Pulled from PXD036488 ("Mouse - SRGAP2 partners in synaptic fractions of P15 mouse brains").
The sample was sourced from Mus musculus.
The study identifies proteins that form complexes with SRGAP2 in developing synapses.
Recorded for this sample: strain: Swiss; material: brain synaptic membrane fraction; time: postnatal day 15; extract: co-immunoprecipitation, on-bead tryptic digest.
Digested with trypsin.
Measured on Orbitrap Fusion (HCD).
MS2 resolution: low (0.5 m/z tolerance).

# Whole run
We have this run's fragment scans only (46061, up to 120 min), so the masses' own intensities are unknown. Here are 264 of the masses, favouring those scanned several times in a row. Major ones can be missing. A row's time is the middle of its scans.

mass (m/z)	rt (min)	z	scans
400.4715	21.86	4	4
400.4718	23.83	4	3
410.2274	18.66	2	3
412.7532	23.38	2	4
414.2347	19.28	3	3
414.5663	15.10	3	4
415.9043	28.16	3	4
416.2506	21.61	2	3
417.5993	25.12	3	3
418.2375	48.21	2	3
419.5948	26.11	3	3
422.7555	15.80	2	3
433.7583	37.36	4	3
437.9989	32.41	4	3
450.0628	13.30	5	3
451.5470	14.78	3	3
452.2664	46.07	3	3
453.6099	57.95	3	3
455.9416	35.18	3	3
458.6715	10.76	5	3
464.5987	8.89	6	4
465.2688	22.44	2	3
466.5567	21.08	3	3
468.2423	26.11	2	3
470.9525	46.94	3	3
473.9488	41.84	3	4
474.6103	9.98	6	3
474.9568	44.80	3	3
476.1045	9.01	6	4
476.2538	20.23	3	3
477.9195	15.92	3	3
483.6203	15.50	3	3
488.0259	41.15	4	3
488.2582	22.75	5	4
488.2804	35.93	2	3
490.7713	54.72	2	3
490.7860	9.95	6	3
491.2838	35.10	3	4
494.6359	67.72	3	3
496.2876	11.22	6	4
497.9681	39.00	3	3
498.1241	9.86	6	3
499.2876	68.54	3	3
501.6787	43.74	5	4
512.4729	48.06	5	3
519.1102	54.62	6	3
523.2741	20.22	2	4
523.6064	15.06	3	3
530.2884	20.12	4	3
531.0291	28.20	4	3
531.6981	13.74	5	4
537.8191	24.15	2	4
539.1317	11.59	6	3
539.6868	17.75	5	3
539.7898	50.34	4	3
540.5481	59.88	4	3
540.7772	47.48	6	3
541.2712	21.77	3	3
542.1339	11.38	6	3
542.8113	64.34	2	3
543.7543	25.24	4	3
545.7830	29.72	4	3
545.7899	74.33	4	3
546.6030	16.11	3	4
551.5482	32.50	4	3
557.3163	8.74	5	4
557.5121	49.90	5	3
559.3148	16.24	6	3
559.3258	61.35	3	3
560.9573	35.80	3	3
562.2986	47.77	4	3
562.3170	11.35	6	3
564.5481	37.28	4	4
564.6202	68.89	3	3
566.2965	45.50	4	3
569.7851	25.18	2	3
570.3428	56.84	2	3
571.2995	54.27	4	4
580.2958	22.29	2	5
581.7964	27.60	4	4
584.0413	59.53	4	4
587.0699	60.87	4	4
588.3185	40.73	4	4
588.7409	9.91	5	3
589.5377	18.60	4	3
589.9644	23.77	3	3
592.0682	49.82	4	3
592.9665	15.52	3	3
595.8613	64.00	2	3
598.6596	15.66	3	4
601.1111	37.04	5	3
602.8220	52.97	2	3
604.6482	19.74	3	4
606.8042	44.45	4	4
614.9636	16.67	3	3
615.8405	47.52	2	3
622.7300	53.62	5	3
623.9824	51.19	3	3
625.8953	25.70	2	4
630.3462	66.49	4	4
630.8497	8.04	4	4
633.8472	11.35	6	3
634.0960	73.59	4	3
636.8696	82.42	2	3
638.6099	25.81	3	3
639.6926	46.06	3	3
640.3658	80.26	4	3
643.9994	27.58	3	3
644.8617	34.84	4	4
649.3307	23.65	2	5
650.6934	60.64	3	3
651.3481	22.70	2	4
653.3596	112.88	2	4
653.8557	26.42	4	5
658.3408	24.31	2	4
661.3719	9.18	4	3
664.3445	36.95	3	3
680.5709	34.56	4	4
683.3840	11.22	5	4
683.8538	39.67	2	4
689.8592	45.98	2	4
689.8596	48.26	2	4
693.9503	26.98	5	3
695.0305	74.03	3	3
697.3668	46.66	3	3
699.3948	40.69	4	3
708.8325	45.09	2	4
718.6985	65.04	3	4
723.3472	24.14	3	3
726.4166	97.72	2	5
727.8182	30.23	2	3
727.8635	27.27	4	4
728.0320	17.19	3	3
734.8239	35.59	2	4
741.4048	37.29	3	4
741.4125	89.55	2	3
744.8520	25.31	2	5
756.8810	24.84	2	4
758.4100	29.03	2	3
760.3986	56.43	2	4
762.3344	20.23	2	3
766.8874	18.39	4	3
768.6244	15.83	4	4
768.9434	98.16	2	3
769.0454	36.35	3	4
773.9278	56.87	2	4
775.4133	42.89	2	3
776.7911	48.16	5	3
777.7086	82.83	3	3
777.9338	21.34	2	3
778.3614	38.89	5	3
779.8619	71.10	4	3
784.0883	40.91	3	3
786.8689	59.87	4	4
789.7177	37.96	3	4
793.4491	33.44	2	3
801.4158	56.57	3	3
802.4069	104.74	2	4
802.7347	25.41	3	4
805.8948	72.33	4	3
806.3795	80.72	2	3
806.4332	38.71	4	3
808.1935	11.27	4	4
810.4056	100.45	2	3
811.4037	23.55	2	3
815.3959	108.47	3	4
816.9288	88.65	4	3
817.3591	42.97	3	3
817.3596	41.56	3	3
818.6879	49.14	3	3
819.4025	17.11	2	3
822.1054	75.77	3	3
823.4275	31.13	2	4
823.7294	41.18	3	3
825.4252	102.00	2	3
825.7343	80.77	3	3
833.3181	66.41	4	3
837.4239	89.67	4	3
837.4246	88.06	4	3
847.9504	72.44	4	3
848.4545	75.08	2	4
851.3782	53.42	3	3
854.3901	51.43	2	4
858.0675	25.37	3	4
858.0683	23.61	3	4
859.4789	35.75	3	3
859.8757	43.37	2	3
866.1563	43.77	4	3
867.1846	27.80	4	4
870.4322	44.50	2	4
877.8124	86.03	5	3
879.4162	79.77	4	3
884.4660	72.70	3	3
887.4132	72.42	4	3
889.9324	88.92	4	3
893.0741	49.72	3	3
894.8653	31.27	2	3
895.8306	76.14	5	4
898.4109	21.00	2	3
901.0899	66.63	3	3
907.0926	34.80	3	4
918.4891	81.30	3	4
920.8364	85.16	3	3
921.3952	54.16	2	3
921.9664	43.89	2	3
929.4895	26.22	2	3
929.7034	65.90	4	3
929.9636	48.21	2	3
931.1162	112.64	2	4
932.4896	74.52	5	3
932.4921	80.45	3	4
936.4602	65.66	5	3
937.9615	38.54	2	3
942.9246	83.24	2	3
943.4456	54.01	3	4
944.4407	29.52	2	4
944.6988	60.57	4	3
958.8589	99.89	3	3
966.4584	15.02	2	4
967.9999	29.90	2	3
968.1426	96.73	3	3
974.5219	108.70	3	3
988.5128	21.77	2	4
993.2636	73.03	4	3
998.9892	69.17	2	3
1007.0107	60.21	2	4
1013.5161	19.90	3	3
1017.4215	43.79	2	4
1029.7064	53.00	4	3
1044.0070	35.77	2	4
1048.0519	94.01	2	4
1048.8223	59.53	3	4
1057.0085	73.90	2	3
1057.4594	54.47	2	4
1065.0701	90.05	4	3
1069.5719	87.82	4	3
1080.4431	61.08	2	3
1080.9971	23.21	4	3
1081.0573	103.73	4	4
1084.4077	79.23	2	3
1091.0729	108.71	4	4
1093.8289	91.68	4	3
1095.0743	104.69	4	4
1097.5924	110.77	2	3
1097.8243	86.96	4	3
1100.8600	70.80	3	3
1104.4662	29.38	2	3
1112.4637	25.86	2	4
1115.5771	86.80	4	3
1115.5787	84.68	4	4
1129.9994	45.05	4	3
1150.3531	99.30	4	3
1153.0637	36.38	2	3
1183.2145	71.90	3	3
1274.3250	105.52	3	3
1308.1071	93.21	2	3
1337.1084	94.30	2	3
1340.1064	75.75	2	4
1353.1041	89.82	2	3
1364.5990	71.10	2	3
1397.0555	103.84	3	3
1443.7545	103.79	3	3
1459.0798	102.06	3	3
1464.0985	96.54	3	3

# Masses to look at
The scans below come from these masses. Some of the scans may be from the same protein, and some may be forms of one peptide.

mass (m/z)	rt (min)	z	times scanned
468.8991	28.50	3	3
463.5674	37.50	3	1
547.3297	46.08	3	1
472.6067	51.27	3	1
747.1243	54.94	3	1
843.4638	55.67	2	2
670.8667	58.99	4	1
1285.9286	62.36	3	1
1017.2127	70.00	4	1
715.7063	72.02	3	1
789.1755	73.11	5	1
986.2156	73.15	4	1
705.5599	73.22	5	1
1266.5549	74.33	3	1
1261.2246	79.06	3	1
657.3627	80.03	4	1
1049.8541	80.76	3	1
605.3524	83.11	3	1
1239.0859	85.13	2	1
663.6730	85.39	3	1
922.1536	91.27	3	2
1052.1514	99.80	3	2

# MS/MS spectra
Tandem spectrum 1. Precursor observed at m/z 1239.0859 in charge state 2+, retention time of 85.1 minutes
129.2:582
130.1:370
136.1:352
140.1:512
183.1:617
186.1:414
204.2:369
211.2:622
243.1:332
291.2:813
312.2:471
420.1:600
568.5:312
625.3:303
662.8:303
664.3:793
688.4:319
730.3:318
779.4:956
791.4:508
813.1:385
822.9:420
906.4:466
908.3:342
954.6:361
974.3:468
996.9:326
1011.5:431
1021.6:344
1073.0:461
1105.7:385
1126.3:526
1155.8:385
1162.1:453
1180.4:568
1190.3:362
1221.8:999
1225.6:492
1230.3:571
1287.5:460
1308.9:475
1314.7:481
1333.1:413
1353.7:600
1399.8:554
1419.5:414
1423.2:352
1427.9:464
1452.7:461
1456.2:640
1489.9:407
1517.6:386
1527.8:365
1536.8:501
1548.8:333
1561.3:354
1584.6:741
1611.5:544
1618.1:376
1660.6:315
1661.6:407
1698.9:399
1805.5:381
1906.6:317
First choice: (pyro)-QLEITGRTTTNEELEDMLESGK (high, 90%)
From: Syntaxin-1B (Stx1b, P61264)
Interpreted peaks: y2 (204.2); y3 (291.2); y4 (420.1); y6 (664.3); y7 (779.4); y8 (908.3); y9 (1021.6); b6 (625.3); b15 (1698.9); y2-H2O (186.1); precursor-H2O²⁺ (1230.3)

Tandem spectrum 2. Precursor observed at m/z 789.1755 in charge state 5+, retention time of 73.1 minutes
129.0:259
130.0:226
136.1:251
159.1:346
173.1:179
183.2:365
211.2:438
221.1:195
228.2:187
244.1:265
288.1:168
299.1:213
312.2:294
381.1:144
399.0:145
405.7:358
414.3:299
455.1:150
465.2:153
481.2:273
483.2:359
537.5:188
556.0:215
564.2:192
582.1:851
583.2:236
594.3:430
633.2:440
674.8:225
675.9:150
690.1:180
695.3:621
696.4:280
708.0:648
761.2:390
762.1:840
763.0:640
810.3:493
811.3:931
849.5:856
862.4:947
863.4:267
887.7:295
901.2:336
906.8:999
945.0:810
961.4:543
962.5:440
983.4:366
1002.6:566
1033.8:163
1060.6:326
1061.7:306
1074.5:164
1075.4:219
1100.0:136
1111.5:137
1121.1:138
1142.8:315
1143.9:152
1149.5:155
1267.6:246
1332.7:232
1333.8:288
First choice: TDEHVIDQGDDGDNFYVIERGTYDILVTKDNQTR (very high, 99%)
From: cAMP-dependent protein kinase type II-alpha regulatory subunit (Prkar2a, P12367)
Interpreted peaks: y5 (633.2); y6 (761.2); y6²⁺ (381.1); y7 (862.4); y8 (961.4); y8²⁺ (481.2); y9 (1074.5); y10²⁺ (594.3); y17³⁺ (674.8); y18³⁺ (708.0); y19²⁺ (1142.8); y19³⁺ (762.1); y20³⁺ (811.3); y22³⁺ (887.7); y23³⁺ (906.8); y24³⁺ (945.0); y25³⁺ (983.4); y29³⁺ (1121.1); b4 (483.2); b5 (582.1); b6 (695.3); b7 (810.3); b7²⁺ (405.7); b10²⁺ (556.0); b5-H2O (564.2); a4 (455.1); Imm-Y (136.1); b5 13C (583.2); b6 13C (696.4); y7 13C (863.4)

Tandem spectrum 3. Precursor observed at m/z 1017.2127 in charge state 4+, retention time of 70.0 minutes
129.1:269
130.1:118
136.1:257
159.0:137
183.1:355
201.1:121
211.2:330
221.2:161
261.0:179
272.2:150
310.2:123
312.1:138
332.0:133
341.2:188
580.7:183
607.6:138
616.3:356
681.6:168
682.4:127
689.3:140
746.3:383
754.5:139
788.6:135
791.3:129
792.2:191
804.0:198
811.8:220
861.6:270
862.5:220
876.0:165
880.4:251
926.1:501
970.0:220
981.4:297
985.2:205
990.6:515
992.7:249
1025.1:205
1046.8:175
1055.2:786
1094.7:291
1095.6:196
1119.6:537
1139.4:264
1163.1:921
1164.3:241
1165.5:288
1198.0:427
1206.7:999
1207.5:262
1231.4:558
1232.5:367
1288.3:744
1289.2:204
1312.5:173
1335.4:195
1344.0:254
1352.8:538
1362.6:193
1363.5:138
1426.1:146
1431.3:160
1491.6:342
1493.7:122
First choice: KGELMENDQDAMEYSSEEEEVDLQTALTGYQTKQR (very high, 99%)
From: Probable ATP-dependent RNA helicase DDX46 (Ddx46, Q569Z5)
Interpreted peaks: y7 (880.4); y8 (981.4); y9 (1094.7); y10 (1165.5); y13²⁺ (754.5); y14²⁺ (811.8); y15²⁺ (861.6); y16²⁺ (926.1); y17²⁺ (990.6); y18²⁺ (1055.2); y19²⁺ (1119.6); y20²⁺ (1163.1); y21²⁺ (1206.7); y22²⁺ (1288.3); y23²⁺ (1352.8); b10²⁺ (580.7); b11 (1231.4); b11²⁺ (616.3); b12 (1362.6); b12²⁺ (681.6); b13 (1491.6); b13²⁺ (746.3); Imm-Y (136.1); y9 13C (1095.6); b11 13C (1232.5); b12 13C (1363.5)

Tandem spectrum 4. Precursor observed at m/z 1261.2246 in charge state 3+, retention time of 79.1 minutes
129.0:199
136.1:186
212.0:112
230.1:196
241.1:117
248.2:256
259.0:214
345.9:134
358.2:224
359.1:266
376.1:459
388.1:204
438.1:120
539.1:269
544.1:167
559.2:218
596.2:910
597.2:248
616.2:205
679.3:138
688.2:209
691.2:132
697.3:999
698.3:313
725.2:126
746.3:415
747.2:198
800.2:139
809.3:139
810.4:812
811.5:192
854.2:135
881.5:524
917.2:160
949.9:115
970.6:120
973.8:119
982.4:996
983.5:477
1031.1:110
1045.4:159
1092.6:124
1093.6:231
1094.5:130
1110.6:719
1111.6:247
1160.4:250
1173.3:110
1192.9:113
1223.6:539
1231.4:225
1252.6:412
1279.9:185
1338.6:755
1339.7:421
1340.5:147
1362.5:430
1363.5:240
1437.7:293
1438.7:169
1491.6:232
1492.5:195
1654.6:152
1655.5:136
Relative to scan 3, the neutral mass is about 284.17 Da lighter. The peaks in common include that scan's b11, b11²⁺, b12, b13 and b13²⁺. Shifted by that mass: scan 3's y7 to 596.2 (y5 here), y8 to 697.3 (y6 here), y9 to 810.4 (y7 here), y10 to 881.5 (y8 here).
First choice: KGELMENDQDAMEYSSEEEEVDLQTALTGYQTK (very high, 99%)
From: Probable ATP-dependent RNA helicase DDX46 (Ddx46, Q569Z5)
Interpreted peaks: y2 (248.2); y3 (376.1); y4 (539.1); y5 (596.2); y6 (697.3); y7 (810.4); y8 (881.5); y9 (982.4); y10 (1110.6); y11 (1223.6); y12 (1338.6); y13 (1437.7); b5 (559.2); b6 (688.2); b8 (917.2); b9 (1045.4); b10 (1160.4); b11 (1231.4); b11²⁺ (616.2); b12 (1362.5); b13 (1491.6); b13²⁺ (746.3); b14 (1654.6); b20²⁺ (1173.3); b22²⁺ (1279.9); y1-H2O (129.0); y2-H2O (230.1); y3-H2O (358.2); y3-NH3 (359.1); y6-H2O (679.3); y10-H2O (1092.6); y10-NH3 (1093.6); b17-H2O²⁺ (970.6); Imm-Y (136.1); y5 13C (597.2); y6 13C (698.3); y7 13C (811.5); y9 13C (983.5); y10-NH3 13C (1094.5); y10 13C (1111.6); y12 13C (1339.7); b12 13C (1363.5); y13 13C (1438.7); b13 13C (1492.5); b14 13C (1655.5)

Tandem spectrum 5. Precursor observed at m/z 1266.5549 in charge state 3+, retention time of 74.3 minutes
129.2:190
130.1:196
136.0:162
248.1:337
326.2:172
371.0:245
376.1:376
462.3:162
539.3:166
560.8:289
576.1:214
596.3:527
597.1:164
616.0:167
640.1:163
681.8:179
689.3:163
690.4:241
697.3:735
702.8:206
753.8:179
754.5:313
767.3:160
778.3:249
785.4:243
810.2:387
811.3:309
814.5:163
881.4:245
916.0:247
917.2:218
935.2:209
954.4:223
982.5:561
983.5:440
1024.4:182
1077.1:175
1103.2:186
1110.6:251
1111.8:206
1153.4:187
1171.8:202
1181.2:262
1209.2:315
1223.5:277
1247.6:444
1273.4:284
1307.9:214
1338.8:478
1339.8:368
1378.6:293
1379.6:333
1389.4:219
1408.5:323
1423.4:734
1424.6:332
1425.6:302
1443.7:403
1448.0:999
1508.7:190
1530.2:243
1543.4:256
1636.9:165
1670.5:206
Against scan 4, this peptide measures about 15.99 Da heavier. Shared peaks include that scan's y5, y6, y7, y8, y9, y10, y11 and y12. Shifted by that mass, divided by the ion's charge: that scan's b11 to 1247.6, b12 to 1378.6, b13²⁺ to 754.5, b14 to 1670.5, b20²⁺ to 1181.2.
First choice: KGELM(ox)ENDQDAMEYSSEEEEVDLQTALTGYQTK (low, 55%) or KGELMENDQDAM(ox)EYSSEEEEVDLQTALTGYQTK (low, 40%)
Same sequence; the site is what is uncertain.
From: Probable ATP-dependent RNA helicase DDX46 (Ddx46, Q569Z5)
Interpreted peaks (top candidate): y2 (248.1); y3 (376.1); y4 (539.3); y5 (596.3); y6 (697.3); y7 (810.2); y8 (881.4); y9 (982.5); y10 (1110.6); y11 (1223.5); y12 (1338.8); b11 (1247.6); b12 (1378.6); b13²⁺ (754.5); b14 (1670.5); b20²⁺ (1181.2); b24²⁺ (1408.5); y1-H2O (129.2); y1-NH3 (130.1); Imm-Y (136.0); y5 13C (597.1); y9 13C (983.5); y10 13C (1111.8); y12 13C (1339.8)

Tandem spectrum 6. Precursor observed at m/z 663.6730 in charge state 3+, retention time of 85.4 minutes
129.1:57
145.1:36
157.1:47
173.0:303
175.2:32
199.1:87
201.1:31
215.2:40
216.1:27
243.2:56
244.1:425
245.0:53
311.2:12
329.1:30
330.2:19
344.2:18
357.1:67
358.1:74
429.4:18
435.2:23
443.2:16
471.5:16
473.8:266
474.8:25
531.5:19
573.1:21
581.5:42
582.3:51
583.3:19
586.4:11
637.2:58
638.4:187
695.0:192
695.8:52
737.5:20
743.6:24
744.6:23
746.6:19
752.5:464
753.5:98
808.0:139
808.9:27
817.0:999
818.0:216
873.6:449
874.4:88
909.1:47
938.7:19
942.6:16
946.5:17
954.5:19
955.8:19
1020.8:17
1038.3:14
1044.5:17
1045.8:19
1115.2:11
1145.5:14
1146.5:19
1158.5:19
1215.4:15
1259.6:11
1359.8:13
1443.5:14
First choice: DGAIEDIITDLRNQPYR (very high, 99%)
From: Isoform 3 of Formin-like protein 2 (Fmnl2, A2APV2-3)
Interpreted peaks: y1 (175.2); y3 (435.2); y7²⁺ (473.8); y10²⁺ (638.4); y11²⁺ (695.0); y12²⁺ (752.5); y13²⁺ (817.0); y14²⁺ (873.6); y15²⁺ (909.1); b2 (173.0); b3 (244.1); b4 (357.1); y1-H2O (157.1); y13-H2O²⁺ (808.0); a2 (145.1); a4 (329.1)

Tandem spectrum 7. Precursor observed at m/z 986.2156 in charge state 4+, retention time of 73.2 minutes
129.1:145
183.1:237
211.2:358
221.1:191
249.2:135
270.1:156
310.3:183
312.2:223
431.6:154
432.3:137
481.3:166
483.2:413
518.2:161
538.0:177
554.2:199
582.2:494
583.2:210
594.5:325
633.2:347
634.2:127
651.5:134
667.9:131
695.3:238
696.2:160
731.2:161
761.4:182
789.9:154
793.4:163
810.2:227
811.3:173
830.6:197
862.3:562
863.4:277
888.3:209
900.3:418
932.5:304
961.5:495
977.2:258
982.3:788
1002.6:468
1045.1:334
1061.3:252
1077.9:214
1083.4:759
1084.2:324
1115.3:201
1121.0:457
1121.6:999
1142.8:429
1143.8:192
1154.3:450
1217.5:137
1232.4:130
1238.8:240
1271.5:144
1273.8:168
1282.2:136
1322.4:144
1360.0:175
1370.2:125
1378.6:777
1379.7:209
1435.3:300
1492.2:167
The same neutral mass as scan 2, at another charge and at about the same time. Recurring here: that scan's y5, y6, y7, y8, y8²⁺, y10²⁺, y19²⁺ and y29³⁺.
First choice: TDEHVIDQGDDGDNFYVIERGTYDILVTKDNQTR (very high, 99%)
From: cAMP-dependent protein kinase type II-alpha regulatory subunit (Prkar2a, P12367)
Interpreted peaks: y4 (518.2); y5 (633.2); y6 (761.4); y7 (862.3); y8 (961.5); y8²⁺ (481.3); y9²⁺ (538.0); y10²⁺ (594.5); y19²⁺ (1142.8); y27³⁺ (1045.1); y28³⁺ (1083.4); y29³⁺ (1121.0); b4 (483.2); b5 (582.2); b6 (695.3); b7 (810.2); a5 (554.2); y17-H2O²⁺ or y26³⁺ (1002.6); y18²⁺ or b28³⁺ (1061.3); b5 13C (583.2); y5 13C (634.2); y7 13C (863.4)

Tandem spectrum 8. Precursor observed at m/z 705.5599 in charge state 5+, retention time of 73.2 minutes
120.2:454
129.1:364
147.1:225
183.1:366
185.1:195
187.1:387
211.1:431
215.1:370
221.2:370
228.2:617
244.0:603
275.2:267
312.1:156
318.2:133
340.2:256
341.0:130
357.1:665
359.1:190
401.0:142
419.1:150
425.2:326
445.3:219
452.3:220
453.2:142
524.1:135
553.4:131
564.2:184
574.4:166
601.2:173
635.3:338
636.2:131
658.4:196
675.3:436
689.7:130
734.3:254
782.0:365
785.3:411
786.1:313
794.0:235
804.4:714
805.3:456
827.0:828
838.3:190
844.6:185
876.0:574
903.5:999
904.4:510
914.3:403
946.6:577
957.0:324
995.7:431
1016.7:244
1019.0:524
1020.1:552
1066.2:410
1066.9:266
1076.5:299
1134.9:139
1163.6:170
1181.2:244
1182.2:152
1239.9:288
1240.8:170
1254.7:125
First choice: LNELADQDFPLHPRENDQLDFIVETEGLKK (very high, 99%)
From: Tripartite motif-containing protein 2 (Trim2, Q9ESN6)
Interpreted peaks: y1 (147.1); y2 (275.2); y4 (445.3); y5 (574.4); y6 (675.3); y7 (804.4); y8 (903.5); y9 (1016.7); y10 (1163.6); y18²⁺ (1066.2); y19²⁺ (1134.9); y21²⁺ (1239.9); y21³⁺ (827.0); y22³⁺ (876.0); y23³⁺ (914.3); y24³⁺ (957.0); y26³⁺ (1019.0); b2 (228.2); b3 (357.1); b18²⁺ (1066.9); b20²⁺ (1181.2); b21²⁺ (1254.7); y1-H2O (129.1); y6-NH3 (658.4); b2-NH3 (211.1); b3-NH3 (340.2); y8²⁺ or b4-H2O (452.3); y7 13C (805.3); y8 13C (904.4)

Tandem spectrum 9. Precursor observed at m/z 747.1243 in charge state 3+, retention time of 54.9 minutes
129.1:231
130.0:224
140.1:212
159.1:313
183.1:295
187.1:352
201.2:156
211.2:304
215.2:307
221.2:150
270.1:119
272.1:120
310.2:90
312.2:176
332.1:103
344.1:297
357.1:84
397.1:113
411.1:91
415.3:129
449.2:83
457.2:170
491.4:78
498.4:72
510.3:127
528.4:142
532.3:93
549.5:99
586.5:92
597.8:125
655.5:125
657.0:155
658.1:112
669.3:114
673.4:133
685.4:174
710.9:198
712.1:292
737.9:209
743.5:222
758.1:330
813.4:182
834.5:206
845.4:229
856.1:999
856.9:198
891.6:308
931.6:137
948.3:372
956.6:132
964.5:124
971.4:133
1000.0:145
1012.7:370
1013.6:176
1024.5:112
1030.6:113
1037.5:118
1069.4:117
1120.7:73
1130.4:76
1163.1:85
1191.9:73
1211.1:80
First choice: TLELAPVPPRASPKPPTLIIK at M+1 (high, 90%)
From: Disks large-associated protein 3 (Dlgap3, Q6PFD5)
Interpreted peaks: y14²⁺ (758.1); y16²⁺ (856.1); y17²⁺ (891.6); y18²⁺ (948.3); y19²⁺ (1012.7); y20²⁺ (1069.4); b2 (215.2); b3 (344.1); b4 (457.2); b5 (528.4); y1-H2O (129.1); b5-H2O (510.3); a2 (187.1)

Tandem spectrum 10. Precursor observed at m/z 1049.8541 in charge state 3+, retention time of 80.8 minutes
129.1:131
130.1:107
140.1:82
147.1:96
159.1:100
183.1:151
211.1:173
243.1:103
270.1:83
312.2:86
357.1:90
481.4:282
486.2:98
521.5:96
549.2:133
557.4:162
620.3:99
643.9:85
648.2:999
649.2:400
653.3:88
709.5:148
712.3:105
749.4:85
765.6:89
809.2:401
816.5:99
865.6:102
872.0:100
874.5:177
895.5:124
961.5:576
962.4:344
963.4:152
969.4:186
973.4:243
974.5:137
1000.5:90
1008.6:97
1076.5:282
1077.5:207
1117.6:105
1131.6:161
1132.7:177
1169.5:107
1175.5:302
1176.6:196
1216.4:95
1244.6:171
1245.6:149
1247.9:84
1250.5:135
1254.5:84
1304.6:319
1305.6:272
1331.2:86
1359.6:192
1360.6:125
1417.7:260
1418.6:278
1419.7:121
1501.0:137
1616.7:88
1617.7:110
First choice: RDNYVPEVSALDQEIIEVDPDTKEMLK at M+1 (low, 40%) or RDNYVPEVSALDQ(deam)EIIEVDPDTKEMLK (very low, 15%) or RDN(deam)YVPEVSALDQEIIEVDPDTKEMLK (very low, 10%)
From: Small ribosomal subunit protein eS17 (Rps17, P63276), if the peptide is right
Interpreted peaks (top candidate): y1 (147.1); y6 (749.4); y8 (961.5); y8²⁺ (481.4); y9 (1076.5); y10 (1175.5); y11 (1304.6); y12 (1417.7); y12²⁺ (709.5); y17²⁺ (1008.6); b4 (549.2); b5 (648.2); b7 (874.5); b8 (973.4); b10 (1131.6); b11 (1244.6); b12 (1359.6); b14 (1616.7); b14²⁺ (809.2); b15²⁺ (865.6); b26²⁺ (1501.0); y2-NH3 (243.1); a5 (620.3); a1 or y1-H2O (129.1); y22²⁺ or b22²⁺ (1250.5); b5 13C (649.2); y8 13C (962.4); b8 13C (974.5); y9 13C (1077.5); y10 13C (1176.6); b11 13C (1245.6); y11 13C (1305.6); b12 13C (1360.6); y12 13C (1418.6); b14 13C (1617.7)

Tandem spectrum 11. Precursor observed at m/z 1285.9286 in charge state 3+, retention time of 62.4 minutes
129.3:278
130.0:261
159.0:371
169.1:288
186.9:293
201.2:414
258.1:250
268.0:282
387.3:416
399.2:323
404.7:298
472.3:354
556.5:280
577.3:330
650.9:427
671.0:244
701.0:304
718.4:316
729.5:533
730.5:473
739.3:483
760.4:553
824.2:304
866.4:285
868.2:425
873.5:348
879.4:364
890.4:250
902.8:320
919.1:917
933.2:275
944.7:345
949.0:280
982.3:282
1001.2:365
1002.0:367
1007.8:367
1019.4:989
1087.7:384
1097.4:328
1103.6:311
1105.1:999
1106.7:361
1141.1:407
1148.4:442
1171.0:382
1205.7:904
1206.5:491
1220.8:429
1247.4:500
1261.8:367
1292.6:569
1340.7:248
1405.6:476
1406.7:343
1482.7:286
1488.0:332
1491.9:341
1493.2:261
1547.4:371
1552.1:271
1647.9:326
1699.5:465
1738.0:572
First choice: KSQASEASETPMAASVAPSTPEEYLSGPEEDTSTLEK at M+1 (high, 90%)
From: Melanoma-associated antigen H1 (Mageh1, Q9NWG9)
Interpreted peaks: y5 (577.3); y10 (1148.4); y11 (1205.7); y12 (1292.6); y13 (1405.6); y20²⁺ (1105.1); b10 (1019.4); b12 (1247.4); y1-NH3 (130.0); y2-H2O (258.1); a9 (890.4); y11 13C (1206.5); y13 13C (1406.7)

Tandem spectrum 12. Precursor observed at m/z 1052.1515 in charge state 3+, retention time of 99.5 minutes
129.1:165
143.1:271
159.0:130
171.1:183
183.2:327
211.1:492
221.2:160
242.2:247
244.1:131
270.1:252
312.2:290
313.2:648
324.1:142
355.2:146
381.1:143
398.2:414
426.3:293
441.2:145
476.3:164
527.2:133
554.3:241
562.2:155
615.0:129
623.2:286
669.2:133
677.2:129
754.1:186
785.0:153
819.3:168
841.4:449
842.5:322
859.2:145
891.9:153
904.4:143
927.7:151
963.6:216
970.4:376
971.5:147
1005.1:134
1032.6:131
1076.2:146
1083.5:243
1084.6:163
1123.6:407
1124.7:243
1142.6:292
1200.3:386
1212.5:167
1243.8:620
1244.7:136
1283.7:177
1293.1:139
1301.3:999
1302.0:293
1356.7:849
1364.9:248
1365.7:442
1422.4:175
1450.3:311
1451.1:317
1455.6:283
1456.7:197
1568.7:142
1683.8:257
First choice: AALGLQDSDDEDAAVDIDEQIESMFNSKK (very high, 99%)
From: Probable ATP-dependent RNA helicase DDX46 (Ddx46, Q569Z5)
Interpreted peaks: y4 (476.3); y5 (623.2); y5²⁺ (312.2); y7 (841.4); y8 (970.4); y9 (1083.5); y12 (1455.6); y13 (1568.7); y14 (1683.8); y14³⁺ (562.2); y15²⁺ (891.9); y16²⁺ (927.7); y20²⁺ (1142.6); y21²⁺ (1200.3); y22²⁺ (1243.8); y23²⁺ (1301.3); y26²⁺ (1450.3); y27³⁺ (1005.1); b2 (143.1); b4 (313.2); b5 (426.3); b6 (554.3); b7 (669.2); y19-H2O²⁺ (1076.2); b12-H2O (1212.5); b16-H2O²⁺ or y13²⁺ (785.0); y8 13C (971.5); y9 13C (1084.6); y12 13C (1456.7)

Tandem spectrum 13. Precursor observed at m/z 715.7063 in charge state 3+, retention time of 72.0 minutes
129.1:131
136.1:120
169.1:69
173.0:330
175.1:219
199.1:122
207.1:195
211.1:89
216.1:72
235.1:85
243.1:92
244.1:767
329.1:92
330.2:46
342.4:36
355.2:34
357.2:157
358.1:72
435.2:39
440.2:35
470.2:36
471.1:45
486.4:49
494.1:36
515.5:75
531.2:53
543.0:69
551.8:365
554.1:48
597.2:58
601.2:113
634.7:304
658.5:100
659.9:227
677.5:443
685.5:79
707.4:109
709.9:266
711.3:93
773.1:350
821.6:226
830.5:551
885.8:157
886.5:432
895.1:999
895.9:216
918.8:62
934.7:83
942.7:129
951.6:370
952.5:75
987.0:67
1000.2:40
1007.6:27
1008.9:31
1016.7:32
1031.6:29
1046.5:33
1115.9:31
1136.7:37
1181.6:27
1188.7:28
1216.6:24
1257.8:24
Relative to scan 6, the neutral mass is about 156.10 Da heavier. The peaks in common include that scan's b2, b3, b4 and y1. Moved by the same mass, divided by the ion's charge: that scan's y7²⁺ to 551.8 (y8²⁺ here), y11²⁺ to 773.1 (y12²⁺ here), y12²⁺ to 830.5 (y13²⁺ here), y13²⁺ to 895.1 (y14²⁺ here), y14²⁺ to 951.6 (y15²⁺ here).
First choice: DGAIEDIITDLRNQPYRR (very high, 99%)
From: Isoform 3 of Formin-like protein 2 (Fmnl2, A2APV2-3)
Interpreted peaks: y1 (175.1); y8²⁺ (551.8); y10²⁺ (659.9); y12²⁺ (773.1); y13²⁺ (830.5); y14²⁺ (895.1); y15²⁺ (951.6); y15³⁺ (634.7); y16²⁺ (987.0); y16³⁺ (658.5); y17³⁺ (677.5); b2 (173.0); b3 (244.1); b4 (357.2); b6 (601.2); y11-H2O²⁺ (707.4); y13-H2O²⁺ (821.6); y15-H2O²⁺ (942.7); a3 (216.1); a4 (329.1); precursor-H2O³⁺ (709.9); Imm-Y (136.1)

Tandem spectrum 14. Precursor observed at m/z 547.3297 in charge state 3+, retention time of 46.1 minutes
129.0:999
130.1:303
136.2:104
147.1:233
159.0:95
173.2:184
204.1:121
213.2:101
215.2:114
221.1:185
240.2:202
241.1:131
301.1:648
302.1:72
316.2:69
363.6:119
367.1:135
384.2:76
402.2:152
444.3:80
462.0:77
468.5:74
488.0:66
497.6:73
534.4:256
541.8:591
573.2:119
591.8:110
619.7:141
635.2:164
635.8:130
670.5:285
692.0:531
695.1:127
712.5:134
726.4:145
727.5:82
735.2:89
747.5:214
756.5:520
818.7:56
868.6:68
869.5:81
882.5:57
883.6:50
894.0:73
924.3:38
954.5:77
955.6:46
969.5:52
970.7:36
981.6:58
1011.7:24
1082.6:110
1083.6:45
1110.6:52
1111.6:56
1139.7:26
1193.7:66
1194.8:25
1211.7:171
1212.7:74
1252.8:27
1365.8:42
First choice: KELSDIALRIVTPGK (very high, 99%)
From: Fructose-bisphosphate aldolase C (Aldoc, P05063)
Interpreted peaks: y1 (147.1); y2 (204.1); y3 (301.1); y4 (402.2); y9 (954.5); y10²⁺ (534.4); y11²⁺ (591.8); y12²⁺ (635.2); y13²⁺ (692.0); y14²⁺ (756.5); b5 (573.2); b10 (1139.7); b11²⁺ (619.7); b12²⁺ (670.5); y1-H2O (129.0); y4-H2O (384.2); y13-NH3 (1365.8); b2-H2O (240.2); b14²⁺ or y14-H2O²⁺ (747.5); y9 13C (955.6)

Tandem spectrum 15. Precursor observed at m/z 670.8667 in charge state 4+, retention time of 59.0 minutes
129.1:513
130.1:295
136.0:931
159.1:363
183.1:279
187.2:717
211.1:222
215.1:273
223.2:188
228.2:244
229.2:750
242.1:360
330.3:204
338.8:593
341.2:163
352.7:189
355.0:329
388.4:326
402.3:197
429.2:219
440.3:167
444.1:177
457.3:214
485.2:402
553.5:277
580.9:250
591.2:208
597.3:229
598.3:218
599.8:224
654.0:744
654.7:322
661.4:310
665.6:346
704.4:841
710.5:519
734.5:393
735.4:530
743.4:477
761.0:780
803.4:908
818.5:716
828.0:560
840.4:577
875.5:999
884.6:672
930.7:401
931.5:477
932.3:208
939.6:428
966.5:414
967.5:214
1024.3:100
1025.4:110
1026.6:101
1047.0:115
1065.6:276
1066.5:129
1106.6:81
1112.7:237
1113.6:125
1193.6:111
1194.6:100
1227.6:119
First choice: YSIRALVQNDTLLQVKGTGANGSFK (very high, 99%)
From: H1.10 linker histone (H1f10, A0A991ENW0)
Interpreted peaks: y10 (966.5); y11 (1065.6); y12 (1193.6); y12²⁺ (597.3); y13²⁺ (654.0); y14²⁺ (710.5); y15²⁺ (761.0); y16²⁺ (818.5); y17²⁺ (875.5); y18²⁺ (939.6); b5 (591.2); b6 (704.4); b6²⁺ (352.7); b7 (803.4); b7²⁺ (402.3); b8 (931.5); b10²⁺ (580.9); y1-H2O (129.1); a2 (223.2); Imm-Y (136.0); b8 13C (932.3); y10 13C (967.5); y11 13C (1066.5); y12 13C (1194.6)

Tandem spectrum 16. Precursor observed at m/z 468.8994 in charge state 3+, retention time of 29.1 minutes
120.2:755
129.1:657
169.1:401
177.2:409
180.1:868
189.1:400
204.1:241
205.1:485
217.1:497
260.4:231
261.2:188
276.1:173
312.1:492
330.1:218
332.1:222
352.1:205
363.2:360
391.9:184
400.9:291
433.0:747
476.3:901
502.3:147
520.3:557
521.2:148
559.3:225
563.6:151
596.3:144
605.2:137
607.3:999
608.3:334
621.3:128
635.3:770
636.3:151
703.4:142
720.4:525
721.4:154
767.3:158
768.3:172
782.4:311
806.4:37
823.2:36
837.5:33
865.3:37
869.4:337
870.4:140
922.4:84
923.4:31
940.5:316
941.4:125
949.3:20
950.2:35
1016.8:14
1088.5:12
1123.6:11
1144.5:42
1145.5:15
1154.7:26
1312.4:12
First choice: LM(ox)GFASFDSTKGK (very high, 99%)
From: U4/U6.U5 small nuclear ribonucleoprotein 27 kDa protein (Snrnp27, Q8K194)
Interpreted peaks: y2 (204.1); y3 (332.1); y4²⁺ (217.1); y5 (520.3); y6 (635.3); y7 (782.4); y7²⁺ (391.9); y8 (869.4); y9 (940.5); y10³⁺ (363.2); y11 (1144.5); b6²⁺ (312.1); y1-H2O (129.1); y5-H2O (502.3); y9-H2O (922.4); b6-H2O (605.2); Imm-F (120.2); y5 13C (521.2); y6 13C (636.3); y8 13C (870.4); y9 13C (941.4); y11 13C (1145.5)

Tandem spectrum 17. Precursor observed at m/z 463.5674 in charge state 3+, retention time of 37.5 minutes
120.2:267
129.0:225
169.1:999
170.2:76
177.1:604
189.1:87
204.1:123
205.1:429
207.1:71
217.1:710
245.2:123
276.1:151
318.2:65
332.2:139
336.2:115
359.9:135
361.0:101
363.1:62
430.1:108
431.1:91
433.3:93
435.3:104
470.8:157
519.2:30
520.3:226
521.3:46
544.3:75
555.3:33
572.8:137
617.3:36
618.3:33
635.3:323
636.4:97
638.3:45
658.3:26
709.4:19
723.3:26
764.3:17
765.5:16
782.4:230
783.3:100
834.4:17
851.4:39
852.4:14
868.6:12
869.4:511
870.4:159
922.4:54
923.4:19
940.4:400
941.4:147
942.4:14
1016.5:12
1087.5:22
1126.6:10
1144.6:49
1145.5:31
Relative to scan 16, the neutral mass is about 16.00 Da lighter. Shared peaks include scan 16's y2, y3, y6, y7, y8, y9 and y11.
First choice: LMGFASFDSTKGK (very high, 99%)
From: U4/U6.U5 small nuclear ribonucleoprotein 27 kDa protein (Snrnp27, Q8K194)
Interpreted peaks: y2 (204.1); y3 (332.2); y4 (433.3); y6 (635.3); y6²⁺ (318.2); y7 (782.4); y8 (869.4); y9 (940.4); y9²⁺ (470.8); y10 (1087.5); y10²⁺ (544.3); y11 (1144.6); y11²⁺ (572.8); y12²⁺ (638.3); b2 (245.2); y1-H2O (129.0); y6-H2O (617.3); y9-H2O (922.4); a2 (217.1); y8²⁺ or b8²⁺ (435.3); y5 or b5 (520.3); Imm-F (120.2); y6 13C (636.4); y7 13C (783.3); y8 13C (870.4); y9-H2O 13C (923.4); y9 13C (941.4); y11 13C (1145.5)

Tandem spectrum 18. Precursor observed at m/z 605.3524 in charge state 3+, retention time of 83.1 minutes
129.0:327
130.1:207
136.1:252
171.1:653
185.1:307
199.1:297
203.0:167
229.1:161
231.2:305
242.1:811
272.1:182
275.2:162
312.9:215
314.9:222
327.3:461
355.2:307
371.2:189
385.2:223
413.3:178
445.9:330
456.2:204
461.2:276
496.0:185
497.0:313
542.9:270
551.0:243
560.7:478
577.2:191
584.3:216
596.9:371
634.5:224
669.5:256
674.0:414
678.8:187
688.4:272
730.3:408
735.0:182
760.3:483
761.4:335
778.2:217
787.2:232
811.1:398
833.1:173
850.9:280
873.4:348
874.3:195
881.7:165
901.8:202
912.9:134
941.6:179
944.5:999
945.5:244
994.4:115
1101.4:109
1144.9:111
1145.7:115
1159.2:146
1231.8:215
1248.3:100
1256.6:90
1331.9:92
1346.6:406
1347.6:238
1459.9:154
First choice: LGALLDSSIAIAEVWKK (very high, 99%)
From: Protein CUSTOS (Custos, Q3UY34)
Interpreted peaks: y2 (275.2); y3 (461.2); y3²⁺ (231.2); y6 (760.3); y7 (873.4); y8 (944.5); y12 (1346.6); y12²⁺ (674.0); y13 (1459.9); y13²⁺ (730.3); y14²⁺ (787.2); y16²⁺ (850.9); b2 (171.1); b3 (242.1); b4 (355.2); b10 (941.6); y1-H2O (129.0); y7 13C (874.3); y8 13C (945.5); y12 13C (1347.6)

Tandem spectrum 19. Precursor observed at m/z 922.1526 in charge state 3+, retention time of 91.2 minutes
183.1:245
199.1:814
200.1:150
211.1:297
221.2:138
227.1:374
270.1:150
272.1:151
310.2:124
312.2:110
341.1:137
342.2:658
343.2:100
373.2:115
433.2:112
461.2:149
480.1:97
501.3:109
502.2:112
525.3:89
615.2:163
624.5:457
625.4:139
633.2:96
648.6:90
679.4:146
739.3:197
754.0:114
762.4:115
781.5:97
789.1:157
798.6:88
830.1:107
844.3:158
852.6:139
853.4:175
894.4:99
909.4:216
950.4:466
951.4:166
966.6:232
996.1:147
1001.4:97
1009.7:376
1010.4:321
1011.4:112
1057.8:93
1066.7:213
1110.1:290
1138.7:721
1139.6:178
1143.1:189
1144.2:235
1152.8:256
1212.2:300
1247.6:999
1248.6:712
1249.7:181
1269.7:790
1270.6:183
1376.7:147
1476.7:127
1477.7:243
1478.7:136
First choice: LLDFGSLSNLQVTQ(deam)PTVGMNFKTPR (high, 85%) or LLDFGSLSNLQVTQPTVGMN(deam)FKTPR (very low, 5%)
Same sequence; the site is what is uncertain.
From: Small ribosomal subunit protein eS17 (Rps17, P63276)
Interpreted peaks (top candidate): y2 (272.1); y3 (373.2); y4 (501.3); y6 (762.4); y8 (950.4); y9²⁺ (525.3); y11 (1247.6); y11²⁺ (624.5); y12 (1376.7); y13 (1477.7); y13²⁺ (739.3); y14²⁺ (789.1); y15²⁺ (853.4); y16²⁺ (909.4); y17²⁺ (966.6); y18²⁺ (1009.7); y19²⁺ (1066.7); y20²⁺ (1110.1); y21²⁺ (1138.7); y22²⁺ (1212.2); y23²⁺ (1269.7); b2 (227.1); b3 (342.2); b6 (633.2); b6-H2O (615.2); a2 (199.1); a4 (461.2); y8 13C (951.4); y11 13C (1248.6); y13 13C (1478.7)

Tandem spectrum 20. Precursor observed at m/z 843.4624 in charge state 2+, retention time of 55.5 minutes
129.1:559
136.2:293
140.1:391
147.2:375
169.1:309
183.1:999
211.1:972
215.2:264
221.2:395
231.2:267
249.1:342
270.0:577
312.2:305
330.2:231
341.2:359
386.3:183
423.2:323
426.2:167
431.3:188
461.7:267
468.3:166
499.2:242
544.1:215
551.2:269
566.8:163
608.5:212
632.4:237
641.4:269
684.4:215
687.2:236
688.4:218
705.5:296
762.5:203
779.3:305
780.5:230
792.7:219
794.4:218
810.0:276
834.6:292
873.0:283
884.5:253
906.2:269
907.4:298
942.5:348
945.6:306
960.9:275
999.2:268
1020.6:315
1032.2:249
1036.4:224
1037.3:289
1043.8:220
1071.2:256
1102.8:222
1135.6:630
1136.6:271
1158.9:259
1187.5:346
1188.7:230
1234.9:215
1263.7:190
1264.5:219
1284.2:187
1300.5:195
First choice: GATRLPPTLLDQFEK (very high, 99%)
From: Disks large-associated protein 3 (Dlgap3, Q6PFD5)
Interpreted peaks: y1 (147.2); y3 (423.2); y4 (551.2); y6 (779.3); y10 (1187.5); y11 (1300.5); b2 (129.1); b4 (386.3); b5 (499.2); b8 (794.4); b9 (907.4); b10 (1020.6); b11 (1135.6); b12 (1263.7); b12²⁺ (632.4); precursor-H2O²⁺ (834.6); b11 13C (1136.6); y10 13C (1188.7)

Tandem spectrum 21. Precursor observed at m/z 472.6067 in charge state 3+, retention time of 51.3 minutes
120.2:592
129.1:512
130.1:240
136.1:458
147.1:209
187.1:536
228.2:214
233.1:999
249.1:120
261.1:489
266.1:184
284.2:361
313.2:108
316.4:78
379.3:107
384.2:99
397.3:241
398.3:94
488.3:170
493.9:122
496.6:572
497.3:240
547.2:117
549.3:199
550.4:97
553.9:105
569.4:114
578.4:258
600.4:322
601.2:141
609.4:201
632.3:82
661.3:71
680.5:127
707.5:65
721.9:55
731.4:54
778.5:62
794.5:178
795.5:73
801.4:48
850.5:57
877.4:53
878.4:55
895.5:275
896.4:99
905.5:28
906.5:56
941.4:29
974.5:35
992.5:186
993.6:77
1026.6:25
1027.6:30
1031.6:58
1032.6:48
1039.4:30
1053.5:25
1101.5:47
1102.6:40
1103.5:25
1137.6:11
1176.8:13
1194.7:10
First choice: FLYPTNALVIHK (very high, 99%)
From: CDK5 and ABL1 enzyme substrate 2 (Cables2, Q8K3M5)
Interpreted peaks: y1 (147.1); y2 (284.2); y3 (397.3); y5 (609.4); y6 (680.5); y7 (794.5); y8 (895.5); y9 (992.5); y9²⁺ (497.3); y10²⁺ (578.4); b2 (261.1); y1-H2O (129.1); y2-H2O (266.1); y3-H2O (379.3); y10-H2O²⁺ (569.4); a2 (233.1); y9-NH3²⁺ or y9-H2O²⁺ (488.3); Imm-F (120.2); Imm-Y (136.1); y7 13C (795.5); y8 13C (896.4); y9 13C (993.6)

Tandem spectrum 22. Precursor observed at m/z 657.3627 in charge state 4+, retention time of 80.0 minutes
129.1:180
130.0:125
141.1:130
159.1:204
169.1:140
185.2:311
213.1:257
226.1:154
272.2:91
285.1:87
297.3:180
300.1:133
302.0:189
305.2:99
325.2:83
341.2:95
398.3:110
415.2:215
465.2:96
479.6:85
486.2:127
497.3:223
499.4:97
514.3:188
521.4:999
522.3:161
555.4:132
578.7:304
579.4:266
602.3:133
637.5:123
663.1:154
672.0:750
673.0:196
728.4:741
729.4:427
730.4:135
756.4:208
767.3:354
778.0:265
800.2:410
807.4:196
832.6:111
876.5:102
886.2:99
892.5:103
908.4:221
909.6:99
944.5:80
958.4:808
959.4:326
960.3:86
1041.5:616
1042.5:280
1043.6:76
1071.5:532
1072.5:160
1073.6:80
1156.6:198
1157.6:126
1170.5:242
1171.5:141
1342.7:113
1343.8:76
First choice: GRIAVGSDSDLVIWDPDALKIVSAK at M+1 (very high, 99%)
From: Dihydropyrimidinase-related protein 3 (Dpysl3, Q62188)
Interpreted peaks: y3 (305.2); y9 (944.5); y10 (1041.5); y10²⁺ (521.4); y11 (1156.6); y11²⁺ (578.7); y12 (1342.7); y12²⁺ (672.0); y13²⁺ (728.4); y13³⁺ (486.2); y14²⁺ (778.0); y16²⁺ (892.5); y22³⁺ (767.3); b4 (398.3); b5 (497.3); b8 (756.4); b10 (958.4); b10²⁺ (479.6); b11 (1071.5); b12 (1170.5); y1-H2O (129.1); b16-H2O²⁺ (832.6); Imm-W (159.1); b10 13C (959.4); y10 13C (1042.5); b11 13C (1072.5); y11 13C (1157.6); b12 13C (1171.5); y12 13C (1343.8)

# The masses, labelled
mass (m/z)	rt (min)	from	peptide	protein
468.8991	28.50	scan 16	LM(ox)GFASFDSTKGK	Snrnp27
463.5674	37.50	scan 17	LMGFASFDSTKGK	Snrnp27
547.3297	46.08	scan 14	KELSDIALRIVTPGK	Aldoc
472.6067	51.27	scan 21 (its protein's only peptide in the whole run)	FLYPTNALVIHK	Cables2 (rests on one peptide)
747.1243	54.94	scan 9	TLELAPVPPRASPKPPTLIIK at M+1	Dlgap3
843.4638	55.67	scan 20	GATRLPPTLLDQFEK	Dlgap3
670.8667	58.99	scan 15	YSIRALVQNDTLLQVKGTGANGSFK	H1f10
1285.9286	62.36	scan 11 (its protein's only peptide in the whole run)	KSQASEASETPMAASVAPSTPEEYLSGPEEDTSTLEK at M+1	Mageh1 (rests on one peptide)
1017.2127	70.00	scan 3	KGELMENDQDAMEYSSEEEEVDLQTALTGYQTKQR	Ddx46
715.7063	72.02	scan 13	DGAIEDIITDLRNQPYRR	Fmnl2
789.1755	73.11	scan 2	TDEHVIDQGDDGDNFYVIERGTYDILVTKDNQTR	Prkar2a
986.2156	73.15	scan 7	TDEHVIDQGDDGDNFYVIERGTYDILVTKDNQTR	Prkar2a
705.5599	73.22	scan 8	LNELADQDFPLHPRENDQLDFIVETEGLKK	Trim2
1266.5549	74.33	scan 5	KGELM(ox)ENDQDAMEYSSEEEEVDLQTALTGYQTK (site uncertain)	Ddx46
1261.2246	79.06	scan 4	KGELMENDQDAMEYSSEEEEVDLQTALTGYQTK	Ddx46
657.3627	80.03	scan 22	GRIAVGSDSDLVIWDPDALKIVSAK at M+1	Dpysl3
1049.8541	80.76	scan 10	RDNYVPEVSALDQEIIEVDPDTKEMLK at M+1 (only a guess)	Rps17, if the peptide is right
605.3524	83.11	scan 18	LGALLDSSIAIAEVWKK	Custos
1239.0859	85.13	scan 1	(pyro)-QLEITGRTTTNEELEDMLESGK	Stx1b
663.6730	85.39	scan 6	DGAIEDIITDLRNQPYR	Fmnl2
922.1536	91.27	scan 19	LLDFGSLSNLQVTQ(deam)PTVGMNFKTPR (site uncertain)	Rps17
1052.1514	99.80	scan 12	AALGLQDSDDEDAAVDIDEQIESMFNSKK	Ddx46

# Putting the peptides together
- Scans 3, 4, 5 and 12: 3 peptides of Probable ATP-dependent RNA helicase DDX46 (Ddx46, Q569Z5). These scans cover residues 281-315 and 797-825 of its 1032 residues.
- Scans 6 and 13: 2 peptides of Isoform 3 of Formin-like protein 2 (Fmnl2, A2APV2-3). These scans cover residues 1047-1064 of its 1091 residues.
- Scans 9 and 20: 2 peptides of Disks large-associated protein 3 (Dlgap3, Q6PFD5). These scans cover residues 114-128 and 592-612 of its 977 residues.